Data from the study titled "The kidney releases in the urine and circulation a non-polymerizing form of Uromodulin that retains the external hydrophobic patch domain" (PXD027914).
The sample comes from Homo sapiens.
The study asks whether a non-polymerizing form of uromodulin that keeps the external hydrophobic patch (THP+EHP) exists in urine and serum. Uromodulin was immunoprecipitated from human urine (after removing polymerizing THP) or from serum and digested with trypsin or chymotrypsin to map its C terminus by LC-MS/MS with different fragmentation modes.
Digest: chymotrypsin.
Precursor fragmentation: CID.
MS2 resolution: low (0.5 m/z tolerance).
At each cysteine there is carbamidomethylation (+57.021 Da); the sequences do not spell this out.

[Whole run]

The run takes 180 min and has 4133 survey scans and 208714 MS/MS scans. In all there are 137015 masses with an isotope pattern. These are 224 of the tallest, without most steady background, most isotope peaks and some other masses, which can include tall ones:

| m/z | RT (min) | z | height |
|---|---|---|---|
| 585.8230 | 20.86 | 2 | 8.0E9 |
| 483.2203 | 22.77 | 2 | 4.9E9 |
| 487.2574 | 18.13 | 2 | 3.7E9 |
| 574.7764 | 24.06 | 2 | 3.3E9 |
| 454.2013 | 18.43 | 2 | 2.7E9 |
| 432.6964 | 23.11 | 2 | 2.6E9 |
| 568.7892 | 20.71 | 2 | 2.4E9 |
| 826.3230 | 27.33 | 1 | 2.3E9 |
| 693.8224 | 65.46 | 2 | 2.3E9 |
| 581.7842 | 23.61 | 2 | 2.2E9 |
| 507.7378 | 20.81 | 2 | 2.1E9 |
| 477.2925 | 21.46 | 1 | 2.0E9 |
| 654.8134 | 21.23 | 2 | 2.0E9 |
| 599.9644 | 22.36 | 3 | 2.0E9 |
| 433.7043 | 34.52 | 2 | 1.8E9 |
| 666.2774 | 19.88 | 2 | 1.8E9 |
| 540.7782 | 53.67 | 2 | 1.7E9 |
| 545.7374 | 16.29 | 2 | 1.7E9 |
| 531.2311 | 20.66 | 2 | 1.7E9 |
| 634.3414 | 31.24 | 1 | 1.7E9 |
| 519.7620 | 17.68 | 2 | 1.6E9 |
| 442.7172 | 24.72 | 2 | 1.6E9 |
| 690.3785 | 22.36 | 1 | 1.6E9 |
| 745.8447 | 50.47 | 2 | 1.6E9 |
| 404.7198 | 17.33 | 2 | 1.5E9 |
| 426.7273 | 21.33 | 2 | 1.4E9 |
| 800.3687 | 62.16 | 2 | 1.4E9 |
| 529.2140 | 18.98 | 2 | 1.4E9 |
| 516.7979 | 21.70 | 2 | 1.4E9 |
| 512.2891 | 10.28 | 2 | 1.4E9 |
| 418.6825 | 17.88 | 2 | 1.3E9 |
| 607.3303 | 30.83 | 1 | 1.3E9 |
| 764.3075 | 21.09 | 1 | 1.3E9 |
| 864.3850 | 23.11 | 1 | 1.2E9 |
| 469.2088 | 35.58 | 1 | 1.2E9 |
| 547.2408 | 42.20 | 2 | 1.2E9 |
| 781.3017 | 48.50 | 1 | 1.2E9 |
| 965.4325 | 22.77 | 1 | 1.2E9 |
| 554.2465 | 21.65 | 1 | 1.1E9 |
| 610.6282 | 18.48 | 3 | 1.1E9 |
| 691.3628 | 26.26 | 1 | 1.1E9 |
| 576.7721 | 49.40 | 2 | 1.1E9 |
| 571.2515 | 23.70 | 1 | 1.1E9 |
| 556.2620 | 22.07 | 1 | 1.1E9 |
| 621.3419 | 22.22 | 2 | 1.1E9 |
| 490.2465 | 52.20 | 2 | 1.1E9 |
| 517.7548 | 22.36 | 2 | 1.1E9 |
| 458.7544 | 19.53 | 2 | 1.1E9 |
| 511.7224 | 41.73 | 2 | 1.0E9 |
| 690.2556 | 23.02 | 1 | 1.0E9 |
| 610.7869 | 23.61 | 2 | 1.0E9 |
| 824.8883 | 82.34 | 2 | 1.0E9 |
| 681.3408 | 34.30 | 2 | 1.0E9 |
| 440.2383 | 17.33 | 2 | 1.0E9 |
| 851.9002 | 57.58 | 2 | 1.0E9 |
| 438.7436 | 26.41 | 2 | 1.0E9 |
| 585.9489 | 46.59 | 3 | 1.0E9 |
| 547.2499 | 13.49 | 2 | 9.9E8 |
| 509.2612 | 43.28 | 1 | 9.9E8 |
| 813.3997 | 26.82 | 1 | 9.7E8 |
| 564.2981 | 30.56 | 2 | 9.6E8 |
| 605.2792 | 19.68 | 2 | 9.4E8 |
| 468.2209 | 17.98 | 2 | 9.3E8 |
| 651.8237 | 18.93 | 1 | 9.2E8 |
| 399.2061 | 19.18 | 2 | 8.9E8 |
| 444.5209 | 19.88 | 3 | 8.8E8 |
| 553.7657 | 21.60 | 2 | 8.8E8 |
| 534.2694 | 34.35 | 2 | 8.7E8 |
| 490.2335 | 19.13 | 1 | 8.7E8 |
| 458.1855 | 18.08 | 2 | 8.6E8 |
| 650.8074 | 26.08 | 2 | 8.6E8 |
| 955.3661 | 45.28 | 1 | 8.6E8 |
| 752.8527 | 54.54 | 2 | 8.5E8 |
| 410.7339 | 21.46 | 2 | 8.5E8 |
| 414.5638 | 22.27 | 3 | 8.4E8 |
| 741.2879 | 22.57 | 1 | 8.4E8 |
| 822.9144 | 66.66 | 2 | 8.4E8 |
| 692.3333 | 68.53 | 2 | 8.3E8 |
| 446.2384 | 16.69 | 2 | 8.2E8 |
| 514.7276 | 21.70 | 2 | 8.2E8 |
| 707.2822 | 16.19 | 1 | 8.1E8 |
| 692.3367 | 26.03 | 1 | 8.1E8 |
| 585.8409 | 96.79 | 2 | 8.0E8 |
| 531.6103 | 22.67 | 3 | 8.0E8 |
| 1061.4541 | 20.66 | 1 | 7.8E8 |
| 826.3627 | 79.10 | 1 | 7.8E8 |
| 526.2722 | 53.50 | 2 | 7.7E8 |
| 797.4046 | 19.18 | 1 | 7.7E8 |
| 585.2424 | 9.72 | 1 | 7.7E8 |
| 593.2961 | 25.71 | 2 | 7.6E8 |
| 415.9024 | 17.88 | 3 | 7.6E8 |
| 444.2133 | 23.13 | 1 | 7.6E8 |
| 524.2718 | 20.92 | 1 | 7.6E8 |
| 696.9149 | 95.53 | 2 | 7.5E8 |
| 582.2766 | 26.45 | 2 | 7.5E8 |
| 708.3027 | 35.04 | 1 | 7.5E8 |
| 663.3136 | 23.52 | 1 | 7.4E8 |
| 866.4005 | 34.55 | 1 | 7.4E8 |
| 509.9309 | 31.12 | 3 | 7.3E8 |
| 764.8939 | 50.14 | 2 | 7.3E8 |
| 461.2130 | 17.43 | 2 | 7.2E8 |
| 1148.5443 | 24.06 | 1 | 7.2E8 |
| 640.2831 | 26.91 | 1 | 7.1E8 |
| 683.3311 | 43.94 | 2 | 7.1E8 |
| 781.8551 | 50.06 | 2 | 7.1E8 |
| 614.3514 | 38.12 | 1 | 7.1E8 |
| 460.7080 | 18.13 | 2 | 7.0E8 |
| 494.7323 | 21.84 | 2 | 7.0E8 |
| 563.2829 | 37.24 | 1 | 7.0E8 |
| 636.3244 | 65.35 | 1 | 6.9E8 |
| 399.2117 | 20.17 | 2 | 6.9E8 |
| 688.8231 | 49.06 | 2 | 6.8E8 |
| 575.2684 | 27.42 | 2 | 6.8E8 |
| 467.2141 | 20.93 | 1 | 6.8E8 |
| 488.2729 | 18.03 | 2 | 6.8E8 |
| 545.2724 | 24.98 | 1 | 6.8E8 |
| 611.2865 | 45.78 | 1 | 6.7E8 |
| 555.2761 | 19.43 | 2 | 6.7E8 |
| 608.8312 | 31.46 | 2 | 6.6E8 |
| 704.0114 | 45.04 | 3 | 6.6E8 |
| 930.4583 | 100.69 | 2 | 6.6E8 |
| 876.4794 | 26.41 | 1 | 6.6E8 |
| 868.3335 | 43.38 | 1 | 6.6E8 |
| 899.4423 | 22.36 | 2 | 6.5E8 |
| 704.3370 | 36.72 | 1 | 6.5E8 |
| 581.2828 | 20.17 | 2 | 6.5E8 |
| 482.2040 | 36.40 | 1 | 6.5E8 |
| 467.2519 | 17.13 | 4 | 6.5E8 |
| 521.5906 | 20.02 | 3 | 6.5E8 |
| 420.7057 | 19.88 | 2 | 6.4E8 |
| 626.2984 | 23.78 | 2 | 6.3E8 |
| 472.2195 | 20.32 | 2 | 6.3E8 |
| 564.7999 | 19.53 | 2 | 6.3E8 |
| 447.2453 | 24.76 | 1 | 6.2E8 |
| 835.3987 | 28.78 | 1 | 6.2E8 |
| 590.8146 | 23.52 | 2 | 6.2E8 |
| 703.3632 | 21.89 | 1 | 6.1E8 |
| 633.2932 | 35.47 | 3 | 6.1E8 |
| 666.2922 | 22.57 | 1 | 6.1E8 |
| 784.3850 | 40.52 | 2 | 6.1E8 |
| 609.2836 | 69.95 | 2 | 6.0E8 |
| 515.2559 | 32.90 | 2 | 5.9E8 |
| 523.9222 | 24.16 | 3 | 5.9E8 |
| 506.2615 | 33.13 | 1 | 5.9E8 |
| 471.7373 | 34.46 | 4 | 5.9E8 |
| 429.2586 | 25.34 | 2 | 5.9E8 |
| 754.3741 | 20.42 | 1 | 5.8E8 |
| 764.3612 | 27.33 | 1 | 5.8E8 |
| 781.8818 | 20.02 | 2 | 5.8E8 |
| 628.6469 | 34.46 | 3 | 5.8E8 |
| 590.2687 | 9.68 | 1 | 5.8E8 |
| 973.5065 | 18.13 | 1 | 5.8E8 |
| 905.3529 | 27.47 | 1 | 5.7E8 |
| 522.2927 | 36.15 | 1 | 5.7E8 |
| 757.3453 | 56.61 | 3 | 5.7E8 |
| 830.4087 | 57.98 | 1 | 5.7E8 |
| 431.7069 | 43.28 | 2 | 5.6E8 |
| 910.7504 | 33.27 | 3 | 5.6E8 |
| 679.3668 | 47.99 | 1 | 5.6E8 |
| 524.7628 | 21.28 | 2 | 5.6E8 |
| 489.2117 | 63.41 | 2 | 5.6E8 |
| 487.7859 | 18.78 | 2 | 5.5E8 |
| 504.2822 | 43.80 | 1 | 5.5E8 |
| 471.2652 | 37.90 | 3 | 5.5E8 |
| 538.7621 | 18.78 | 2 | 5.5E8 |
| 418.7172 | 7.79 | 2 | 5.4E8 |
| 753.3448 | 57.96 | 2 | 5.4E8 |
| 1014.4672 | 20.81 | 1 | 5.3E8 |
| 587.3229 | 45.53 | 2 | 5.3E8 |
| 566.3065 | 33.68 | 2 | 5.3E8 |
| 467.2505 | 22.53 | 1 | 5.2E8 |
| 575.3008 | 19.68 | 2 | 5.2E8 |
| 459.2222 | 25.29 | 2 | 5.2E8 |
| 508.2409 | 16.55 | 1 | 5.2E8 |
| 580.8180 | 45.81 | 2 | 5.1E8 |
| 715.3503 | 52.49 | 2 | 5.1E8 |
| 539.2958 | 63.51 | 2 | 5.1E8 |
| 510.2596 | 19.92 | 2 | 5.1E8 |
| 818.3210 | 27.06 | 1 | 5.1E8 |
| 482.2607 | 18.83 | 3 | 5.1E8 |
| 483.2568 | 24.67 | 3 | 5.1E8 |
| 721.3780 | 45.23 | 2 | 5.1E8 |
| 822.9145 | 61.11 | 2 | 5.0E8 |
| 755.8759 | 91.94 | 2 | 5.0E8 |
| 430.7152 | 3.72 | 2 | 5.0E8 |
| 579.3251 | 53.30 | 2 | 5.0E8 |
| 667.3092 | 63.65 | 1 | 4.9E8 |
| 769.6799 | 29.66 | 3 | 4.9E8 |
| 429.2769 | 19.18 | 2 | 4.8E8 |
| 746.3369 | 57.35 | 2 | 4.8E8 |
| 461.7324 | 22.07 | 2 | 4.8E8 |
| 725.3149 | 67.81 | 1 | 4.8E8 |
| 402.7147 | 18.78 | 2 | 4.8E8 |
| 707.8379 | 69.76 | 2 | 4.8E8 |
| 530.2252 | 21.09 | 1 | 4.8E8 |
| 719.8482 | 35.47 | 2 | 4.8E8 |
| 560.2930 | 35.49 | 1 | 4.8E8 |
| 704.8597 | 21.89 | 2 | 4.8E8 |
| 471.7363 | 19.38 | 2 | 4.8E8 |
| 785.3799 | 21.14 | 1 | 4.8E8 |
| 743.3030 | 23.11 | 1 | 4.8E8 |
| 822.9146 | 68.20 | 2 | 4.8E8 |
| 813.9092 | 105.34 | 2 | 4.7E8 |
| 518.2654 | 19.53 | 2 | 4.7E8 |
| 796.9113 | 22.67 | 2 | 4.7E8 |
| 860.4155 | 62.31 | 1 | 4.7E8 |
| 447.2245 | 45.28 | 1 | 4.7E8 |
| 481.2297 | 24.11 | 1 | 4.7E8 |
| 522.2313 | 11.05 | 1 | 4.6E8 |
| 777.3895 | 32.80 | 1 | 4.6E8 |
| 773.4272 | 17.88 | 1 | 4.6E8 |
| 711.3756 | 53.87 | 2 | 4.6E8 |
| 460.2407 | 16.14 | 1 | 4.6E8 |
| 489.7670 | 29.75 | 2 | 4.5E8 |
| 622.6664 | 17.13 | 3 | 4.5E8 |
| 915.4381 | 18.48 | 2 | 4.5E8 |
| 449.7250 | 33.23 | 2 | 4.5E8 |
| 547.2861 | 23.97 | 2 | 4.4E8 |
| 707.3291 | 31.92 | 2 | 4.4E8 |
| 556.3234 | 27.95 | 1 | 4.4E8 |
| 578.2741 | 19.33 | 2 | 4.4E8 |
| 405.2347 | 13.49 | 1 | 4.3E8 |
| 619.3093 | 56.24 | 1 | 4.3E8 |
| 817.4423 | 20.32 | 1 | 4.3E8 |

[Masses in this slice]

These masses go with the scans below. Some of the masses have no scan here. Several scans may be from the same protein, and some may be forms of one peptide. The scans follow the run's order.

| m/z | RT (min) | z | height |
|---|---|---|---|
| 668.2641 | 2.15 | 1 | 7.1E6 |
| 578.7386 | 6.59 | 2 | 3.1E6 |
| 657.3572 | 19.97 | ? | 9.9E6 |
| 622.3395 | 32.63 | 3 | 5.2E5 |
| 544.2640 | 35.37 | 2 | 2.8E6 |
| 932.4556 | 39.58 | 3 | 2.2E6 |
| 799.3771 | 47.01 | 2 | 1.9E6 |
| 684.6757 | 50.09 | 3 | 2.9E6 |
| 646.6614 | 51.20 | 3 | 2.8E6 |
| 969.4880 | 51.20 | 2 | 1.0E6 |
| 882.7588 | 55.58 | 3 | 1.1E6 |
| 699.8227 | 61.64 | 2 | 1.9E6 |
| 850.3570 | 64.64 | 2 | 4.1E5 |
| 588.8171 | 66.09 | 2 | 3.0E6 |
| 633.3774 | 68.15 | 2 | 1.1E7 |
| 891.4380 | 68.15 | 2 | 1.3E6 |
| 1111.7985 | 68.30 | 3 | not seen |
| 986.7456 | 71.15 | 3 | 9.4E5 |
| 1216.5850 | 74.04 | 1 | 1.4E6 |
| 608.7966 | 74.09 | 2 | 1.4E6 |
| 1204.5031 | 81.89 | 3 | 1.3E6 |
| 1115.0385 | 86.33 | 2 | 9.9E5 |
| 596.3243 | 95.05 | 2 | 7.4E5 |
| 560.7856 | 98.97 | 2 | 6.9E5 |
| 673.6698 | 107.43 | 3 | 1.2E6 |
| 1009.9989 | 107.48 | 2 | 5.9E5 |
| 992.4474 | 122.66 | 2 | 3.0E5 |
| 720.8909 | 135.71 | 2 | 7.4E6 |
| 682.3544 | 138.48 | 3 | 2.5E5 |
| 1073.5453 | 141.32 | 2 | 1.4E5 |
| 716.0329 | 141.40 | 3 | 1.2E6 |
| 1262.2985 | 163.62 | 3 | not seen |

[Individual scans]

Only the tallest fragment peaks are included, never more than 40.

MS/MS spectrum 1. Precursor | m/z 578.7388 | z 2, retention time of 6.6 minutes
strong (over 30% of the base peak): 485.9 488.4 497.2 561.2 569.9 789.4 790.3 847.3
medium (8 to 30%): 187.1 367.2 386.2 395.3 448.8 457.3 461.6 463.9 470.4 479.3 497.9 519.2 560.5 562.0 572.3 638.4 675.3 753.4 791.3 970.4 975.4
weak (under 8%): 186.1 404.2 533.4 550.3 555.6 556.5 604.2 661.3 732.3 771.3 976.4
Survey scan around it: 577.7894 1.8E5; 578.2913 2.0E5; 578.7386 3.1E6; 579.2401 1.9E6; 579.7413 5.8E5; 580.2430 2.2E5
Peptide candidates:
#1 GEGCDRDGKY (prob. 0.99)
From: Prothrombin (F2, P00734)
Identified fragments: {"y3": 367.2, "y5": 638.4, "y6": 753.4, "y7^2": 457.3, "y8": 970.4, "y8^2": 485.9, "y9^2": 550.3, "b2": 187.1, "b4": 404.2, "b5": 519.2, "b6": 675.3, "b7": 790.3, "b8": 847.3, "b9": 975.4, "b9^2": 488.4, "b4-H2O": 386.2, "precursor-H2O^2": 569.9, "b7 iso1": 791.3, "b9 iso1": 976.4}

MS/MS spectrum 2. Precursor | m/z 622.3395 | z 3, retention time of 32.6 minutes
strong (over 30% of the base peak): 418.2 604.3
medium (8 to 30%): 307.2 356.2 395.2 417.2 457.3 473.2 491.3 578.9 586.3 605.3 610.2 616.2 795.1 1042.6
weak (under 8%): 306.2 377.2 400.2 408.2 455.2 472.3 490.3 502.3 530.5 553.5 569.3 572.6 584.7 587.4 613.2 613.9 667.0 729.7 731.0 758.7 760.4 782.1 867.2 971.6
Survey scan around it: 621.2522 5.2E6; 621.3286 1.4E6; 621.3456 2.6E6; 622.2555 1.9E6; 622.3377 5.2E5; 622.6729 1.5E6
Peptide candidates:
#1 FEKKSLEDKTERELL (prob. 0.99)
From: Prothrombin (F2, P00734)
Identified fragments: {"y6": 760.4, "y8^2": 502.3, "y11^2": 667.0, "y12^2": 731.0, "y13^2": 795.1, "b9^2": 553.5, "b10^2": 604.3, "b14^3": 578.9, "y3-H2O": 356.2, "a3": 377.2}

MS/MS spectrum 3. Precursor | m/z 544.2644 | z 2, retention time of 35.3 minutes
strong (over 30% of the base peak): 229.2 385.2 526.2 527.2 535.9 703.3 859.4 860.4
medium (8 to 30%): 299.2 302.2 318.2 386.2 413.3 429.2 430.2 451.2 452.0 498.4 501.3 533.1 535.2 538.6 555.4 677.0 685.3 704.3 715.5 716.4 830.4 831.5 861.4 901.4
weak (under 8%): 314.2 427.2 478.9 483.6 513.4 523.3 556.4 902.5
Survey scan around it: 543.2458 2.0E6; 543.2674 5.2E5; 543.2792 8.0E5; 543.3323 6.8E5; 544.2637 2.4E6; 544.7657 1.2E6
Peptide candidates:
#1 GEADCGLRPL (prob. 0.99)
From: Prothrombin (F2, P00734)
Identified fragments: {"y2": 229.2, "y3": 385.2, "y4": 498.4, "y5": 555.4, "y6": 715.5, "y7": 830.4, "y8": 901.4, "y8^2": 451.2, "b5": 533.1, "b7": 703.3, "b8": 859.4, "b9^2": 478.9, "b7-H2O": 685.3, "precursor-H2O^2": 535.2, "y3 iso1": 386.2, "y5 iso1": 556.4, "b7 iso1": 704.3, "b8 iso1": 860.4, "y8 iso1": 902.5}

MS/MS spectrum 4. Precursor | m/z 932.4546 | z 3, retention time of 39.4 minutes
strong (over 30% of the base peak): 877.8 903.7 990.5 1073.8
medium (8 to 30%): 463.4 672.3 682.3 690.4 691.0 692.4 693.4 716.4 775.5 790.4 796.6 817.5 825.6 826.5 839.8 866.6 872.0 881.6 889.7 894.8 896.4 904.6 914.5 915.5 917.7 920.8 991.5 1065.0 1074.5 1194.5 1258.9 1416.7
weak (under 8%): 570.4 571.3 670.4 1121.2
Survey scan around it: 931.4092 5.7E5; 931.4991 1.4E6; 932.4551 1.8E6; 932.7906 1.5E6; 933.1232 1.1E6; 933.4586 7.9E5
Peptide candidates:
#1 RSRYPHKPEIN[+0.9840]STTHPGADLQENF (prob. 0.80)
#2 something else (prob. 0.20)
From: Prothrombin (F2, P00734), if the peptide is right
Identified fragments: {"y9": 990.5, "y13": 1416.7, "b7^2": 463.4, "b11^2": 690.4, "b15^2": 903.7, "b19^2": 1073.8, "b19^3": 716.4, "b21^2": 1194.5, "b21^3": 796.6, "b22^2": 1258.9, "b22^3": 839.8, "b23^3": 877.8, "b13-H2O^2": 775.5, "b20-H2O^2": 1121.2, "y9 iso1": 991.5}

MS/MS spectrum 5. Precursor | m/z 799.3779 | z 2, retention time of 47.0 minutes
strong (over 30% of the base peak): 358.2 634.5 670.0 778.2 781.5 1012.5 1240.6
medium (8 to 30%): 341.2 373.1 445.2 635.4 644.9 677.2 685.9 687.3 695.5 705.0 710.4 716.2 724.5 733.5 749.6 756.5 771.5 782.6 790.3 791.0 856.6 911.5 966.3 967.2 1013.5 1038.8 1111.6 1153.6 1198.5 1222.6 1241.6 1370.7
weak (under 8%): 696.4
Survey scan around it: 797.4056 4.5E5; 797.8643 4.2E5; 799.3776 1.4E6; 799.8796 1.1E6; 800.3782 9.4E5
Peptide candidates:
#1 NLGDSVTTDHISPAGN (prob. 0.99)
From: Cytoplasmic aconitate hydratase (ACO1, P21399)
Identified fragments: {"y4": 358.2, "y5": 445.2, "y7": 695.5, "y9": 911.5, "y10": 1012.5, "y11": 1111.6, "y12": 1198.5, "y14": 1370.7, "y14^2": 685.9, "b7": 687.3, "b11": 1153.6, "b12": 1240.6, "b14^2": 705.0, "y4-NH3": 341.2, "b8-NH3": 771.5, "b12-H2O": 1222.6, "b15^2 or y15-H2O^2": 733.5, "precursor-H2O^2": 790.3, "y10 iso1": 1013.5, "b12 iso1": 1241.6}

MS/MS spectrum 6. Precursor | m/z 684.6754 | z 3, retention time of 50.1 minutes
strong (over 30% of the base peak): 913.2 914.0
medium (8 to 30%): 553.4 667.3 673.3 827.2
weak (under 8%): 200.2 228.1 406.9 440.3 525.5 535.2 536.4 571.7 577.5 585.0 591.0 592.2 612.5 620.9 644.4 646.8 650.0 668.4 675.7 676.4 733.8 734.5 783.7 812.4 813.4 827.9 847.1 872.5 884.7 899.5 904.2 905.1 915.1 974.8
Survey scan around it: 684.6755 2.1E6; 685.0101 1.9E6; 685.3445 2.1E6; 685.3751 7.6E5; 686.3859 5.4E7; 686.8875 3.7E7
Against scan 5, the neutral mass is about 454.26 Da heavier. Shifted by that mass, divided by the ion's charge: that scan's y4 to 812.4 (y8 here), y5 to 899.5 (y9 here), y14^2 to 913.2 (y18^2 here).
Peptide candidates:
#1 NLGDSVTTDHISPAGNIARN (prob. 0.90)
From: Cytoplasmic aconitate hydratase (ACO1, P21399)
Identified fragments: {"y6": 644.4, "y8": 812.4, "y8^2": 406.9, "y9": 899.5, "y16^2": 827.2, "y17^2": 884.7, "y18^2": 913.2, "b2": 228.1, "b12^2": 620.9, "b17^2": 847.1, "a2": 200.2, "y8 iso1": 813.4}

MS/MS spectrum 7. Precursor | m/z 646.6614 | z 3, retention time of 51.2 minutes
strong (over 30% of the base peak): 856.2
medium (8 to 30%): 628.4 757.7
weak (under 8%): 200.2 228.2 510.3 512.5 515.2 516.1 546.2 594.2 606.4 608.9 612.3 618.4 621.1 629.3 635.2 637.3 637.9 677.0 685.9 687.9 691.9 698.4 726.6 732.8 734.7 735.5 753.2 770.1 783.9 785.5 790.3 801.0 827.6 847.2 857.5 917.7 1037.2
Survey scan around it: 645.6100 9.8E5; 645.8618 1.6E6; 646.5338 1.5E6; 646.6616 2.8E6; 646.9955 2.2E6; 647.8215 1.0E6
Against scan 6, the neutral mass is about 114.04 Da lighter. Recurring here: scan 6's b12^2. Moved by the same mass, divided by the ion's charge: scan 6's b17^2 to 790.3 (b16^2 here), y8 to 698.4 (y7 here), y9 to 785.5 (y8 here), y17^2 to 827.6 (y16^2 here), y18^2 to 856.2 (y17^2 here).
Peptide candidates:
#1 NLGDSVTTDHISPAGNIAR (prob. 0.99)
From: Cytoplasmic aconitate hydratase (ACO1, P21399)
Identified fragments: {"y7": 698.4, "y8": 785.5, "y13^2": 677.0, "y14^2": 726.6, "y16^2": 827.6, "y17^2": 856.2, "b12^2": 621.1, "b16^2": 790.3, "a2": 200.2}

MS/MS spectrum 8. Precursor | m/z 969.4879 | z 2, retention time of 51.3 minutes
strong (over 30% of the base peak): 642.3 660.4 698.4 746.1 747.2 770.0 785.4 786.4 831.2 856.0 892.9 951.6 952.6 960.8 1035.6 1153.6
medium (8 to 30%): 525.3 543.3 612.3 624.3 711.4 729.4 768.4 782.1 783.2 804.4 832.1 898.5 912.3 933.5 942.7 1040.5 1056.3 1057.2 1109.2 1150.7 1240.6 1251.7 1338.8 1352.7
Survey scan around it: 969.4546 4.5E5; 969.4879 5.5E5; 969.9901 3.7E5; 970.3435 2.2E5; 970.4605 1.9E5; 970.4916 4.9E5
Same neutral mass as scan 7, at another charge and at about the same time. Recurring here: that scan's y7, y8 and y17^2.
Peptide candidates:
#1 NLGDSVTTDHISPAGNIAR (prob. 0.99)
From: Cytoplasmic aconitate hydratase (ACO1, P21399)
Identified fragments: {"y7": 698.4, "y8": 785.4, "y9": 898.5, "y10": 1035.6, "y11": 1150.7, "y12": 1251.7, "y13": 1352.7, "y15^2": 770.0, "y17^2": 856.0, "b10": 1040.5, "b11": 1153.6, "b12": 1240.6, "y8-NH3": 768.4, "precursor-H2O^2": 960.8, "y8 iso1": 786.4}

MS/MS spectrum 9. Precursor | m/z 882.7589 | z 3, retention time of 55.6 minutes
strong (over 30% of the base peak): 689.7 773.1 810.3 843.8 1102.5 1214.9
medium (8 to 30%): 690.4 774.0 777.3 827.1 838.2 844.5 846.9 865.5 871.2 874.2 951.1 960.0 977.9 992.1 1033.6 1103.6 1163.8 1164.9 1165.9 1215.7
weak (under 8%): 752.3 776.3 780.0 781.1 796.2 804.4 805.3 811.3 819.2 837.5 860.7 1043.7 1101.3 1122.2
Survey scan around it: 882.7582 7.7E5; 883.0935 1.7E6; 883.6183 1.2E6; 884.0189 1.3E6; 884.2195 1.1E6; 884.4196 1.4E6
Peptide candidates:
#1 TTDPTVRRQECSIPVCGQDQVTV (prob. 0.90)
From: Prothrombin (F2, P00734)
Identified fragments: {"y6": 689.7, "y10": 1102.5, "b13^2": 773.1, "b15^2": 871.2, "b16^2": 951.1, "b18^2": 1043.7, "b19^2": 1101.3, "b21^2": 1214.9, "b21^3": 810.3, "b22^3": 843.8, "y20^3 or b20^3": 777.3, "b20^2 or y20^2": 1164.9, "y10 iso1": 1103.6}

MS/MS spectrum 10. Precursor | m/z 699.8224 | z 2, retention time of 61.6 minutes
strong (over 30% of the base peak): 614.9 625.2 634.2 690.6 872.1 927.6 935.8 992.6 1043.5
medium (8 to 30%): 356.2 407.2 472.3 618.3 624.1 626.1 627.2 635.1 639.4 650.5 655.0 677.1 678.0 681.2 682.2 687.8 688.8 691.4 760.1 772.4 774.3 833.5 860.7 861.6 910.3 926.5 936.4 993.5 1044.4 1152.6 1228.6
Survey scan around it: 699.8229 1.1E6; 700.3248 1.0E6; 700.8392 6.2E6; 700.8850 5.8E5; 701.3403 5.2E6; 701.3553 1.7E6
Peptide candidates:
#1 VAGKPGDFGYCDL (prob. 0.99)
From: Prothrombin (F2, P00734)
Identified fragments: {"y3": 407.2, "y6": 774.3, "y9": 1043.5, "y11": 1228.6, "y11^2": 614.9, "y12^2": 650.5, "b4": 356.2, "b8": 772.4, "b10": 992.6, "b11": 1152.6, "b12^2": 634.2, "precursor-H2O^2": 690.6, "b10 iso1": 993.5, "y9 iso1": 1044.4}

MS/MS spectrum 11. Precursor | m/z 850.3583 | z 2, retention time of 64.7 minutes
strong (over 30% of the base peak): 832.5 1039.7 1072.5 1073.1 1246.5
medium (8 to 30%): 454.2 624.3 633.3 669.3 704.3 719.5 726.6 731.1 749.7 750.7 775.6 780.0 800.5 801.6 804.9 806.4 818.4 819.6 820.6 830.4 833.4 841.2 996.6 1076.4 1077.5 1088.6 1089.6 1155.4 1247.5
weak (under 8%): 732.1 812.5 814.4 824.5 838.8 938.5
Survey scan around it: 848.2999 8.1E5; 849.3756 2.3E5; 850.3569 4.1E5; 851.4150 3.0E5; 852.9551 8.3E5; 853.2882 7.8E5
Peptide candidates:
#1 AACLEGNCAEGLGTNY (prob. 0.90)
From: Prothrombin (F2, P00734)
Identified fragments: {"y4": 454.2, "y6": 624.3, "y8": 824.5, "y11": 1155.4, "b10": 1076.4, "b12": 1246.5, "y8-H2O": 806.4, "precursor-H2O^2": 841.2, "b10 iso1": 1077.5, "b12 iso1": 1247.5}

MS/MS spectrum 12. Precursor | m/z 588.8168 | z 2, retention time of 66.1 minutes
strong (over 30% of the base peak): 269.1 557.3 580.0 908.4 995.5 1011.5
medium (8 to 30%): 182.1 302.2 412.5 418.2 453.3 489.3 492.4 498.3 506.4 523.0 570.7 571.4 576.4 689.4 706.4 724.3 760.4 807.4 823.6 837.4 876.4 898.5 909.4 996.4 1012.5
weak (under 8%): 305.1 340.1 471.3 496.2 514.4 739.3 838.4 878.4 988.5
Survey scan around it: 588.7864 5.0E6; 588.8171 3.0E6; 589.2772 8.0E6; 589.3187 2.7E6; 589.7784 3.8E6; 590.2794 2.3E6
Peptide candidates:
#1 NALATPSDKLF (prob. 0.99)
From: Cytoplasmic aconitate hydratase (ACO1, P21399)
Identified fragments: {"y5^2": 305.1, "y6": 706.4, "y7": 807.4, "y8": 878.4, "y9^2": 496.2, "b5": 471.3, "b9": 898.5, "b10": 1011.5, "b10^2": 506.4, "y6-NH3": 689.4, "b5-H2O": 453.3, "precursor-H2O^2": 580.0, "b10 iso1": 1012.5}

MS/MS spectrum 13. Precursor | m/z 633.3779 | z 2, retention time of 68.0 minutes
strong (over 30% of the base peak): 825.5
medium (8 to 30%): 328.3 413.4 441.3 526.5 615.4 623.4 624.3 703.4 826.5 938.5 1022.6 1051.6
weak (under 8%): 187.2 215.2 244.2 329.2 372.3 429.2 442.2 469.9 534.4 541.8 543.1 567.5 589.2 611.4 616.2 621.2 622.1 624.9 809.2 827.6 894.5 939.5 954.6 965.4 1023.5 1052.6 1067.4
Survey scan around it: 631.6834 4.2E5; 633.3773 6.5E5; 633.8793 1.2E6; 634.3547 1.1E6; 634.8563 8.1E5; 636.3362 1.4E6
Peptide candidates:
#1 TIIIPENLKPQ (prob. 0.99)
From: Cytoplasmic aconitate hydratase (ACO1, P21399)
Identified fragments: {"y2": 244.2, "y3": 372.3, "y7": 825.5, "y8": 938.5, "y8^2": 469.9, "y9": 1051.6, "y9^2": 526.5, "b2": 215.2, "b3": 328.3, "b4": 441.3, "b8": 894.5, "b9": 1022.6, "a2": 187.2, "a4 or y7^2": 413.4, "b4 iso1": 442.2, "y7 iso1": 826.5, "y8 iso1": 939.5, "b9 iso1": 1023.5, "y9 iso1": 1052.6}

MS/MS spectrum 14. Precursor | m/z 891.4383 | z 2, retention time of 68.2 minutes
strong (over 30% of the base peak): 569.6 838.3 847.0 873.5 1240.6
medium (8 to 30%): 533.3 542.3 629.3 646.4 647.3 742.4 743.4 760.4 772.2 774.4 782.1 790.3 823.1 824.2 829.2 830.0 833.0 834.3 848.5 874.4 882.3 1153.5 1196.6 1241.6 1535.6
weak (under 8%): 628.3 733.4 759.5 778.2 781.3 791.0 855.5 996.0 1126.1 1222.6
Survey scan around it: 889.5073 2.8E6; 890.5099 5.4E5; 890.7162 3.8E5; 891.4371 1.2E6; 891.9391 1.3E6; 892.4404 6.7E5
Against scan 8, the neutral mass is about 156.10 Da lighter. Shared peaks include that scan's b11 and b12. Shifted by that mass, divided by the ion's charge: scan 8's y7 to 542.3 (y6 here), y8 to 629.3 (y7 here), y9 to 742.4 (y8 here), y13 to 1196.6 (y12 here), y17^2 to 778.2 (y16^2 here).
Peptide candidates:
#1 NLGDSVTTDHISPAGNIA (prob. 0.99)
From: Cytoplasmic aconitate hydratase (ACO1, P21399)
Identified fragments: {"y6": 542.3, "y7": 629.3, "y8": 742.4, "y12": 1196.6, "y16^2": 778.2, "b11": 1153.5, "b12": 1240.6, "b15^2": 733.4, "b16^2": 790.3, "b17^2": 847.0, "b12-H2O": 1222.6, "a8": 760.4, "b12 iso1": 1241.6}

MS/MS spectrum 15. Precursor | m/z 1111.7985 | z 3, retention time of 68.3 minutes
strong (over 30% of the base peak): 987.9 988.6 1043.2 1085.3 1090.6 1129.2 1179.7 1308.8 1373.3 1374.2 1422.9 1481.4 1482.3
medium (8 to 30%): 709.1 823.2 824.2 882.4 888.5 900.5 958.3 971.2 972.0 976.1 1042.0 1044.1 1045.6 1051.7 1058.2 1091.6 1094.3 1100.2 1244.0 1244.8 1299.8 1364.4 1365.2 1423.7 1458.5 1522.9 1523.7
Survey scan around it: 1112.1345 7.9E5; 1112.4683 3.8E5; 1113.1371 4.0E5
Peptide candidates:
#1 CEEAVEEETGDGLDEDSDRAIEGRTATSEY (prob. 0.90)
From: Prothrombin (F2, P00734)
Identified fragments: {"y16^2": 900.5, "y19^2": 1043.2, "y21^2": 1129.2, "y22^2": 1179.7, "y23^2": 1244.0, "y24^2": 1308.8, "y25^2": 1373.3, "y26^2": 1422.9, "y27^2": 1458.5, "y28^2": 1522.9, "b24^3": 888.5, "b29^3": 1051.7, "y24-H2O^2": 1299.8, "y17^2 or b8-H2O": 958.3}

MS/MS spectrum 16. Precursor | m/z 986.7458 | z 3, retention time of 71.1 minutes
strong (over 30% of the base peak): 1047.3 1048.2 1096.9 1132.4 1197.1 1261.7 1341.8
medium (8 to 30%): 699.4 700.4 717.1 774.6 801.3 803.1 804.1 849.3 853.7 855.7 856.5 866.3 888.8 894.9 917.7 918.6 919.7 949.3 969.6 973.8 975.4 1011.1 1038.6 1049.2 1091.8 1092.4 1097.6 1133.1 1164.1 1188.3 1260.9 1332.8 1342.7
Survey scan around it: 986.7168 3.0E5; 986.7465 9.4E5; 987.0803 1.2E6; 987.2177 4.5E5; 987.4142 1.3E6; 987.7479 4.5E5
Peptide candidates:
#1 NYCEEAVEEETGDGLDEDSDRAIEGR (prob. 0.90)
From: Prothrombin (F2, P00734)
Identified fragments: {"y13^2": 717.1, "y14^2": 774.6, "y15^2": 803.1, "y16^2": 853.7, "y19^2": 1047.3, "y20^2": 1096.9, "y21^2": 1132.4, "b7": 866.3, "b7-NH3 or b15^2": 849.3}

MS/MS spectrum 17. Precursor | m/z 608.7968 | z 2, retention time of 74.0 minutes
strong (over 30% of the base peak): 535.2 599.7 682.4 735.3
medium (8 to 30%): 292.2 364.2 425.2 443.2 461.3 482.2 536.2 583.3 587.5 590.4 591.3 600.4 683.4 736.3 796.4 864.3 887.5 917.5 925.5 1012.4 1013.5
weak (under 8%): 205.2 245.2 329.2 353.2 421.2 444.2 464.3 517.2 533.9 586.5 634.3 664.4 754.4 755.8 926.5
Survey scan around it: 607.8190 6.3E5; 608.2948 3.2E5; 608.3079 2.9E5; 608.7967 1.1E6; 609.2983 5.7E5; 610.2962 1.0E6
Peptide candidates:
#1 [-17.0265]-QKIETVNESW (prob. 0.99)
From: Cytoplasmic aconitate hydratase (ACO1, P21399)
Identified fragments: {"y1": 205.2, "y2": 292.2, "y3": 421.2, "y4": 535.2, "y5": 634.3, "y6": 735.3, "y7": 864.3, "b3": 353.2, "b4": 482.2, "b5": 583.3, "b6": 682.4, "b7": 796.4, "b8": 925.5, "b9": 1012.4, "y4-H2O": 517.2, "b4-H2O": 464.3, "b6-H2O": 664.4, "precursor-H2O^2": 599.7, "y4 iso1": 536.2, "b6 iso1": 683.4, "y6 iso1": 736.3, "b8 iso1": 926.5, "b9 iso1": 1013.5}

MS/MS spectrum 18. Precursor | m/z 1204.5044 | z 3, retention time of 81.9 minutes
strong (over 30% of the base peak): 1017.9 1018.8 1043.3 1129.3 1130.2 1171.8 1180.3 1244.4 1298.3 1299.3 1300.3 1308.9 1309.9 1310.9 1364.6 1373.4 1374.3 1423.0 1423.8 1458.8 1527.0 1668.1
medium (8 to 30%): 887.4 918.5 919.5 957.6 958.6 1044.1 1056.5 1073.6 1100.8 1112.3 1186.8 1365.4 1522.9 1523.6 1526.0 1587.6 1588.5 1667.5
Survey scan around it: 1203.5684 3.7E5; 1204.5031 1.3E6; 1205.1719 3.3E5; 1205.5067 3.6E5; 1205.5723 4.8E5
Peptide candidates:
#1 NYCEEAVEEETGDGLDEDSDRAIEGRTATSEY via the M+1 peak (prob. 0.90)
From: Prothrombin (F2, P00734)
Identified fragments: {"y19^2": 1043.3, "y23^2": 1244.4, "y24^2": 1308.9, "y25^2": 1373.4, "y26^2": 1423.0, "y28^2": 1522.9, "y29^2": 1587.6, "y30^2": 1667.5, "b23^2": 1299.3, "y20^2 or b30^3": 1100.8, "y21^2 or b20^2": 1129.3}

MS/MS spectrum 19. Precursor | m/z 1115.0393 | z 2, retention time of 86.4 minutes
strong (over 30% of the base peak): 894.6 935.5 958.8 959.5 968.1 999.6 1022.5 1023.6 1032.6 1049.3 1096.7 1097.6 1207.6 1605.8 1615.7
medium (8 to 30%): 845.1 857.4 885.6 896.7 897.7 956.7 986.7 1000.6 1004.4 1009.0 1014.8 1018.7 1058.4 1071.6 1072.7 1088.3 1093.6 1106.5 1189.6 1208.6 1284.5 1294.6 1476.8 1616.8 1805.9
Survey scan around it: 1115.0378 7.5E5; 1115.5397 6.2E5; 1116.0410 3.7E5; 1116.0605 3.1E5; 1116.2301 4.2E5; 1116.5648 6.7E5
Peptide candidates:
#1 VLVSGNHDIGNTPTAETVEEF (prob. 0.99)
From: Serine/threonine-protein phosphatase CPPED1 (CPPED1, Q9BRF8)
Identified fragments: {"y9": 1022.5, "y12": 1294.6, "y18^2": 959.5, "y19^2": 1009.0, "b9": 935.5, "b12": 1207.6, "b15": 1476.8, "b16": 1605.8, "b18": 1805.9, "b19^2": 968.1, "b20^2": 1032.6, "y9-H2O": 1004.4, "b12-H2O": 1189.6, "b12 iso1": 1208.6}

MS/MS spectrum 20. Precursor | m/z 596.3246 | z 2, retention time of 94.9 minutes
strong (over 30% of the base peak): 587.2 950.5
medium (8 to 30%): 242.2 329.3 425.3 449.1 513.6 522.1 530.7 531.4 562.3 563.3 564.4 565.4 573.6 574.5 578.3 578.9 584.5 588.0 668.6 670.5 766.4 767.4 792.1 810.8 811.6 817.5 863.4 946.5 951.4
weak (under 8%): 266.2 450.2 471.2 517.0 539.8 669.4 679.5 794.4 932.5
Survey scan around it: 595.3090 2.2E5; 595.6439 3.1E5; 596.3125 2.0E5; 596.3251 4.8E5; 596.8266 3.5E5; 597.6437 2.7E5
Peptide candidates:
#1 IKSPPFFENL (prob. 0.99)
From: Cytoplasmic aconitate hydratase (ACO1, P21399)
Identified fragments: {"y4": 522.1, "y6": 766.4, "y7": 863.4, "y8": 950.5, "y9^2": 539.8, "b2": 242.2, "b3": 329.3, "b6": 670.5, "b7": 817.5, "b8": 946.5, "y8-H2O": 932.5, "precursor-H2O^2": 587.2, "y8 iso1": 951.4}

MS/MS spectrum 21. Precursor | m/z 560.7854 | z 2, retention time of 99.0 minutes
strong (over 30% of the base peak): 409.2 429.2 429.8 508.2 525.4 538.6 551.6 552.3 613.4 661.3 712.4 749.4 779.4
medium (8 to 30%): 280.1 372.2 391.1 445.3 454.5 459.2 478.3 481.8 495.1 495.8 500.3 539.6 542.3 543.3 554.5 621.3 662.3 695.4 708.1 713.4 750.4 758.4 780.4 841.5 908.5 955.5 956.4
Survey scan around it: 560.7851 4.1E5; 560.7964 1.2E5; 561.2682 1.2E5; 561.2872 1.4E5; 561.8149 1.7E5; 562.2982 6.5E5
Peptide candidates:
#1 NSAVQLVENF (prob. 0.99)
From: Prothrombin (F2, P00734)
Identified fragments: {"y2": 280.1, "y3": 409.2, "y4": 508.2, "y5": 621.3, "y6": 749.4, "b4": 372.2, "b5": 500.3, "b6": 613.4, "b7": 712.4, "b8": 841.5, "b9": 955.5, "b7-NH3": 695.4, "precursor-H2O^2": 552.3, "b7 iso1": 713.4, "y6 iso1": 750.4}

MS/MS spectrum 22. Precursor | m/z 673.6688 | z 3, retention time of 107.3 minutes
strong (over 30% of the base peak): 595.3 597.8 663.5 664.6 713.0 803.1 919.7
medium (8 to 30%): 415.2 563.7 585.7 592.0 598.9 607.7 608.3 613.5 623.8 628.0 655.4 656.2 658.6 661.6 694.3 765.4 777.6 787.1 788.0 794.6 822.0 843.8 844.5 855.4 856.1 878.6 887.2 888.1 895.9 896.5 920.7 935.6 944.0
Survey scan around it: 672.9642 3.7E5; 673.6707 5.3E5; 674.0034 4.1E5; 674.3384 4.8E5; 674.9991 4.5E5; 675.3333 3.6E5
Peptide candidates:
#1 DIWPTRDEIQAVERQY (prob. 0.99)
From: Cytoplasmic aconitate hydratase (ACO1, P21399)
Identified fragments: {"y4": 595.3, "y5": 694.3, "y6": 765.4, "y13^2": 803.1, "y14^2": 895.9, "y14^3": 597.8, "b3": 415.2, "b9^2": 563.7, "b10^2": 628.0, "b11^2": 663.5, "b12^2": 713.0, "b13^2": 777.6, "b14^2": 855.4, "b15^2": 919.7}

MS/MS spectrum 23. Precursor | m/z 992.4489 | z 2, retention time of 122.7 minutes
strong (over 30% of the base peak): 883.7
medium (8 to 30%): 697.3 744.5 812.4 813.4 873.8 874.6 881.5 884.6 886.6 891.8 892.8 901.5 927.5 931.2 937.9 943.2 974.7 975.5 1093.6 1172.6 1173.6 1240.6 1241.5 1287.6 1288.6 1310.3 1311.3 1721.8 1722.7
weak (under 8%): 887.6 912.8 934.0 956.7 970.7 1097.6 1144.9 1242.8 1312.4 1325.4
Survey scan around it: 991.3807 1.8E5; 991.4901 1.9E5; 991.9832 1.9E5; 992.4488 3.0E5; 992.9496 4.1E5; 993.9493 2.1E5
Peptide candidates:
#1 LEQYYDPSDEPIAEAPF (prob. 0.90)
From: Mitogen-activated protein kinase 1 (MAPK1, P28482)
Identified fragments: {"y7": 744.5, "y11": 1172.6, "y12": 1287.6, "b5": 697.3, "b6": 812.4, "b10": 1240.6, "b15": 1721.8, "b6 iso1": 813.4, "y11 iso1": 1173.6, "b10 iso1": 1241.5, "y12 iso1": 1288.6}

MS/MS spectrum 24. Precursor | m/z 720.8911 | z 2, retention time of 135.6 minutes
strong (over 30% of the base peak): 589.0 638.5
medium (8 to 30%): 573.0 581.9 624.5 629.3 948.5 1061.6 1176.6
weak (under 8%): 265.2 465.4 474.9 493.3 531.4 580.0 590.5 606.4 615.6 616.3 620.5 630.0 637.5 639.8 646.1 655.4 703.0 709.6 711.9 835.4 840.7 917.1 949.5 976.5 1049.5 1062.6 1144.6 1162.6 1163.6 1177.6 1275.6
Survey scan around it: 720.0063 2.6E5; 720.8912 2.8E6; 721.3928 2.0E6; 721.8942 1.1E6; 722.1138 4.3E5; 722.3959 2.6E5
Peptide candidates:
#1 TIHLPSGEILDVF (prob. 0.99)
From: Cytoplasmic aconitate hydratase (ACO1, P21399)
Identified fragments: {"y2": 265.2, "y4": 493.3, "y5": 606.4, "y9": 976.5, "b4": 465.4, "b8": 835.4, "b9": 948.5, "b9^2": 474.9, "b10": 1061.6, "b10^2": 531.4, "b11": 1176.6, "b11^2": 589.0, "b12": 1275.6, "b12^2": 638.5, "b12-H2O^2": 629.3, "precursor-H2O^2": 711.9, "b9 iso1": 949.5, "b10 iso1": 1062.6, "b11 iso1": 1177.6}

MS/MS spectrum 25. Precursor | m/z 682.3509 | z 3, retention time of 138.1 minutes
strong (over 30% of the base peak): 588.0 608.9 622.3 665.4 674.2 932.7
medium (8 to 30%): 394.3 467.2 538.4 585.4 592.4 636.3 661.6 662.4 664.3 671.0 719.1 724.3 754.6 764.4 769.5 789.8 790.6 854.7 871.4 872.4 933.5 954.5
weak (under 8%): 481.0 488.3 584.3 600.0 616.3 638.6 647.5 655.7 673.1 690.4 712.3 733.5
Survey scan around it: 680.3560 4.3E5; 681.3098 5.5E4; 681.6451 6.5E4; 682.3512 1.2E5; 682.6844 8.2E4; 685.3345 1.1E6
Peptide candidates:
#1 IHLPSGEILDVFDAAERY (prob. 0.99)
From: Cytoplasmic aconitate hydratase (ACO1, P21399)
Identified fragments: {"y3": 467.2, "y6": 724.3, "y7": 871.4, "y10^2": 600.0, "b9^2": 481.0, "b11^2": 588.0, "b12^2": 661.6, "b13^2": 719.1, "b14^2": 754.6, "b15^2": 789.8, "b16^2": 854.7, "b17^2": 932.7, "b17^3": 622.3, "y11-H2O^2": 647.5, "y4 or b10^2": 538.4, "y7 iso1": 872.4}

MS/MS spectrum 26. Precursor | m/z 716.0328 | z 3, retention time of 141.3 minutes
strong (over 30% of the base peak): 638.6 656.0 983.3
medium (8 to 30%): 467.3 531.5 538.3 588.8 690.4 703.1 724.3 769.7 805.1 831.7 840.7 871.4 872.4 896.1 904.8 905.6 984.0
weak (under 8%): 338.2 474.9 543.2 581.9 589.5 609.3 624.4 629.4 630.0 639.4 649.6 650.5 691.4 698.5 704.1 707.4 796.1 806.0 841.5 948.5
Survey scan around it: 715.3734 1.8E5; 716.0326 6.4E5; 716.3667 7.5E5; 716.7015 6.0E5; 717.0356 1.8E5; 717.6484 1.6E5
Relative to scan 25, this peptide measures about 101.05 Da heavier. Recurring here: that scan's y3, y6 and y7. Moved by the same mass, divided by the ion's charge: that scan's b9^2 to 531.5 (b10^2 here), b11^2 to 638.6 (b12^2 here), b13^2 to 769.7 (b14^2 here), b14^2 to 805.1 (b15^2 here), b15^2 to 840.7 (b16^2 here).
Peptide candidates:
#1 TIHLPSGEILDVFDAAERY (prob. 0.99)
From: Cytoplasmic aconitate hydratase (ACO1, P21399)
Identified fragments: {"y2": 338.2, "y3": 467.3, "y4": 538.3, "y5": 609.3, "y6": 724.3, "y7": 871.4, "y9^2": 543.2, "b9": 948.5, "b9^2": 474.9, "b10^2": 531.5, "b11^2": 588.8, "b12^2": 638.6, "b14^2": 769.7, "b15^2": 805.1, "b16^2": 840.7, "b17^2": 904.8, "b18^2": 983.3, "y6-NH3": 707.4, "b12-H2O^2": 629.4, "b13-H2O^2": 703.1, "b16-H2O^2": 831.7, "b17-H2O^2": 896.1, "b18^3 or y11^2": 656.0, "y7 iso1": 872.4}

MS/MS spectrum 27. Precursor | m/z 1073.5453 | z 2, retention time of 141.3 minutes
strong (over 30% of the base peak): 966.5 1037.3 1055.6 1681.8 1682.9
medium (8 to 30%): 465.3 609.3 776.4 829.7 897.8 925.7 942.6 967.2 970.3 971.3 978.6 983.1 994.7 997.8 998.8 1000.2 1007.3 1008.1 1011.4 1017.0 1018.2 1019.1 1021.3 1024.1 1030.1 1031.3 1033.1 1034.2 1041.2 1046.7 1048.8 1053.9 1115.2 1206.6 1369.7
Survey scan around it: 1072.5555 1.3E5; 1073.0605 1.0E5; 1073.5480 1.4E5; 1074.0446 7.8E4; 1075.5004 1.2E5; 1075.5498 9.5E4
Against scan 24, the neutral mass is about 705.31 Da heavier. Recurring here: that scan's b4. Moved by the same mass: scan 24's y2 to 970.3 (y8 here), y9 to 1681.8 (y15 here).
Peptide candidates:
#1 TIHLPSGEILDVFDAAERY (prob. 0.90)
From: Cytoplasmic aconitate hydratase (ACO1, P21399)
Identified fragments: {"y5": 609.3, "y8": 970.3, "y15": 1681.8, "y17^2": 966.5, "b4": 465.3, "b18^2": 983.1, "y8 iso1": 971.3, "y15 iso1": 1682.9}

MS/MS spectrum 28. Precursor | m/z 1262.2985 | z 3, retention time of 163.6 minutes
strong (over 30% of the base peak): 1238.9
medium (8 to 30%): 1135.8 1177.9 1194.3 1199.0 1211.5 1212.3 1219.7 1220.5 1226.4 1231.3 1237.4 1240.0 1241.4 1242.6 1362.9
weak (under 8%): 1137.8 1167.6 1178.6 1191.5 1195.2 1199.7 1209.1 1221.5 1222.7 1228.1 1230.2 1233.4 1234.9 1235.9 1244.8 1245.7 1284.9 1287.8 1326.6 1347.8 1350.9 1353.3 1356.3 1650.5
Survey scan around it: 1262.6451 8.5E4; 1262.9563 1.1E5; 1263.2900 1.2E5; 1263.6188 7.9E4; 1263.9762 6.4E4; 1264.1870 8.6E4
Peptide candidates: no reliable match

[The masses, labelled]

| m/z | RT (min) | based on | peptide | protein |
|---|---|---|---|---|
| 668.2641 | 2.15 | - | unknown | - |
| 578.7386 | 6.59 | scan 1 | GEGCDRDGKY | F2 |
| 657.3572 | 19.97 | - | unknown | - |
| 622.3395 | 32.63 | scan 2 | FEKKSLEDKTERELL | F2 |
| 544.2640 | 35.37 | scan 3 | GEADCGLRPL | F2 |
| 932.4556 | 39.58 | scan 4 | RSRYPHKPEIN[+0.9840]STTHPGADLQENF (uncertain) | F2, if the peptide is right |
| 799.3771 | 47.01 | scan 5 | NLGDSVTTDHISPAGN | ACO1 |
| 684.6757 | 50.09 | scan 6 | NLGDSVTTDHISPAGNIARN | ACO1 |
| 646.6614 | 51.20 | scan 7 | NLGDSVTTDHISPAGNIAR | ACO1 |
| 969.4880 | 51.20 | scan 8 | NLGDSVTTDHISPAGNIAR | ACO1 |
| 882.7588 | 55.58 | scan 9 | TTDPTVRRQECSIPVCGQDQVTV | F2 |
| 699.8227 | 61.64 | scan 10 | VAGKPGDFGYCDL | F2 |
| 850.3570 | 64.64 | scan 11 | AACLEGNCAEGLGTNY | F2 |
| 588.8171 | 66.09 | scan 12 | NALATPSDKLF | ACO1 |
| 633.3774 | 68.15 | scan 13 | TIIIPENLKPQ | ACO1 |
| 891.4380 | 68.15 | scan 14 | NLGDSVTTDHISPAGNIA | ACO1 |
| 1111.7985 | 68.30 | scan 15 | CEEAVEEETGDGLDEDSDRAIEGRTATSEY | F2 |
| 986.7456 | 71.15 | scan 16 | NYCEEAVEEETGDGLDEDSDRAIEGR | F2 |
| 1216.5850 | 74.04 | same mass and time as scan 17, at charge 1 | [-17.0265]-QKIETVNESW | ACO1 |
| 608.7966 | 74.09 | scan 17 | [-17.0265]-QKIETVNESW | ACO1 |
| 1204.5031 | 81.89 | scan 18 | NYCEEAVEEETGDGLDEDSDRAIEGRTATSEY via the M+1 peak | F2 |
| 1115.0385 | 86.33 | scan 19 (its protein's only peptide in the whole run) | VLVSGNHDIGNTPTAETVEEF | CPPED1 (rests on one peptide) |
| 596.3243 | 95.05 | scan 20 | IKSPPFFENL | ACO1 |
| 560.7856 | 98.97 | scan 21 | NSAVQLVENF | F2 |
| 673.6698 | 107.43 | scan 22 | DIWPTRDEIQAVERQY | ACO1 |
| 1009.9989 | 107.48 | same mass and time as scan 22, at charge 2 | DIWPTRDEIQAVERQY | ACO1 |
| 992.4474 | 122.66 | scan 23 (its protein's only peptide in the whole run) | LEQYYDPSDEPIAEAPF | MAPK1 (rests on one peptide) |
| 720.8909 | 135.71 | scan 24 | TIHLPSGEILDVF | ACO1 |
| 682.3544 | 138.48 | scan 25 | IHLPSGEILDVFDAAERY | ACO1 |
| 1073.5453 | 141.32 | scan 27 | TIHLPSGEILDVFDAAERY | ACO1 |
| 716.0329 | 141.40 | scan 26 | TIHLPSGEILDVFDAAERY | ACO1 |
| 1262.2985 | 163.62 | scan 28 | unknown | - |

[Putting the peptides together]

- Scans 1, 2, 3, 9, 10, 11, 15, 16, 18 and 21: 10 peptides of Prothrombin (F2, P00734). These scans cover residues 101-116, 171-193, 252-261, 276-320, 332-356 and 591-600 of its 622 residues. Scan 4 may belong here too.
- Scans 5, 6, 7, 8, 12, 13, 14, 17, 20, 22, 24, 25, 26 and 27: 12 peptides of Cytoplasmic aconitate hydratase (ACO1, P21399). These scans cover residues 588-603, 614-634, 643-652, 670-689, 741-759 and 836-846 of its 889 residues.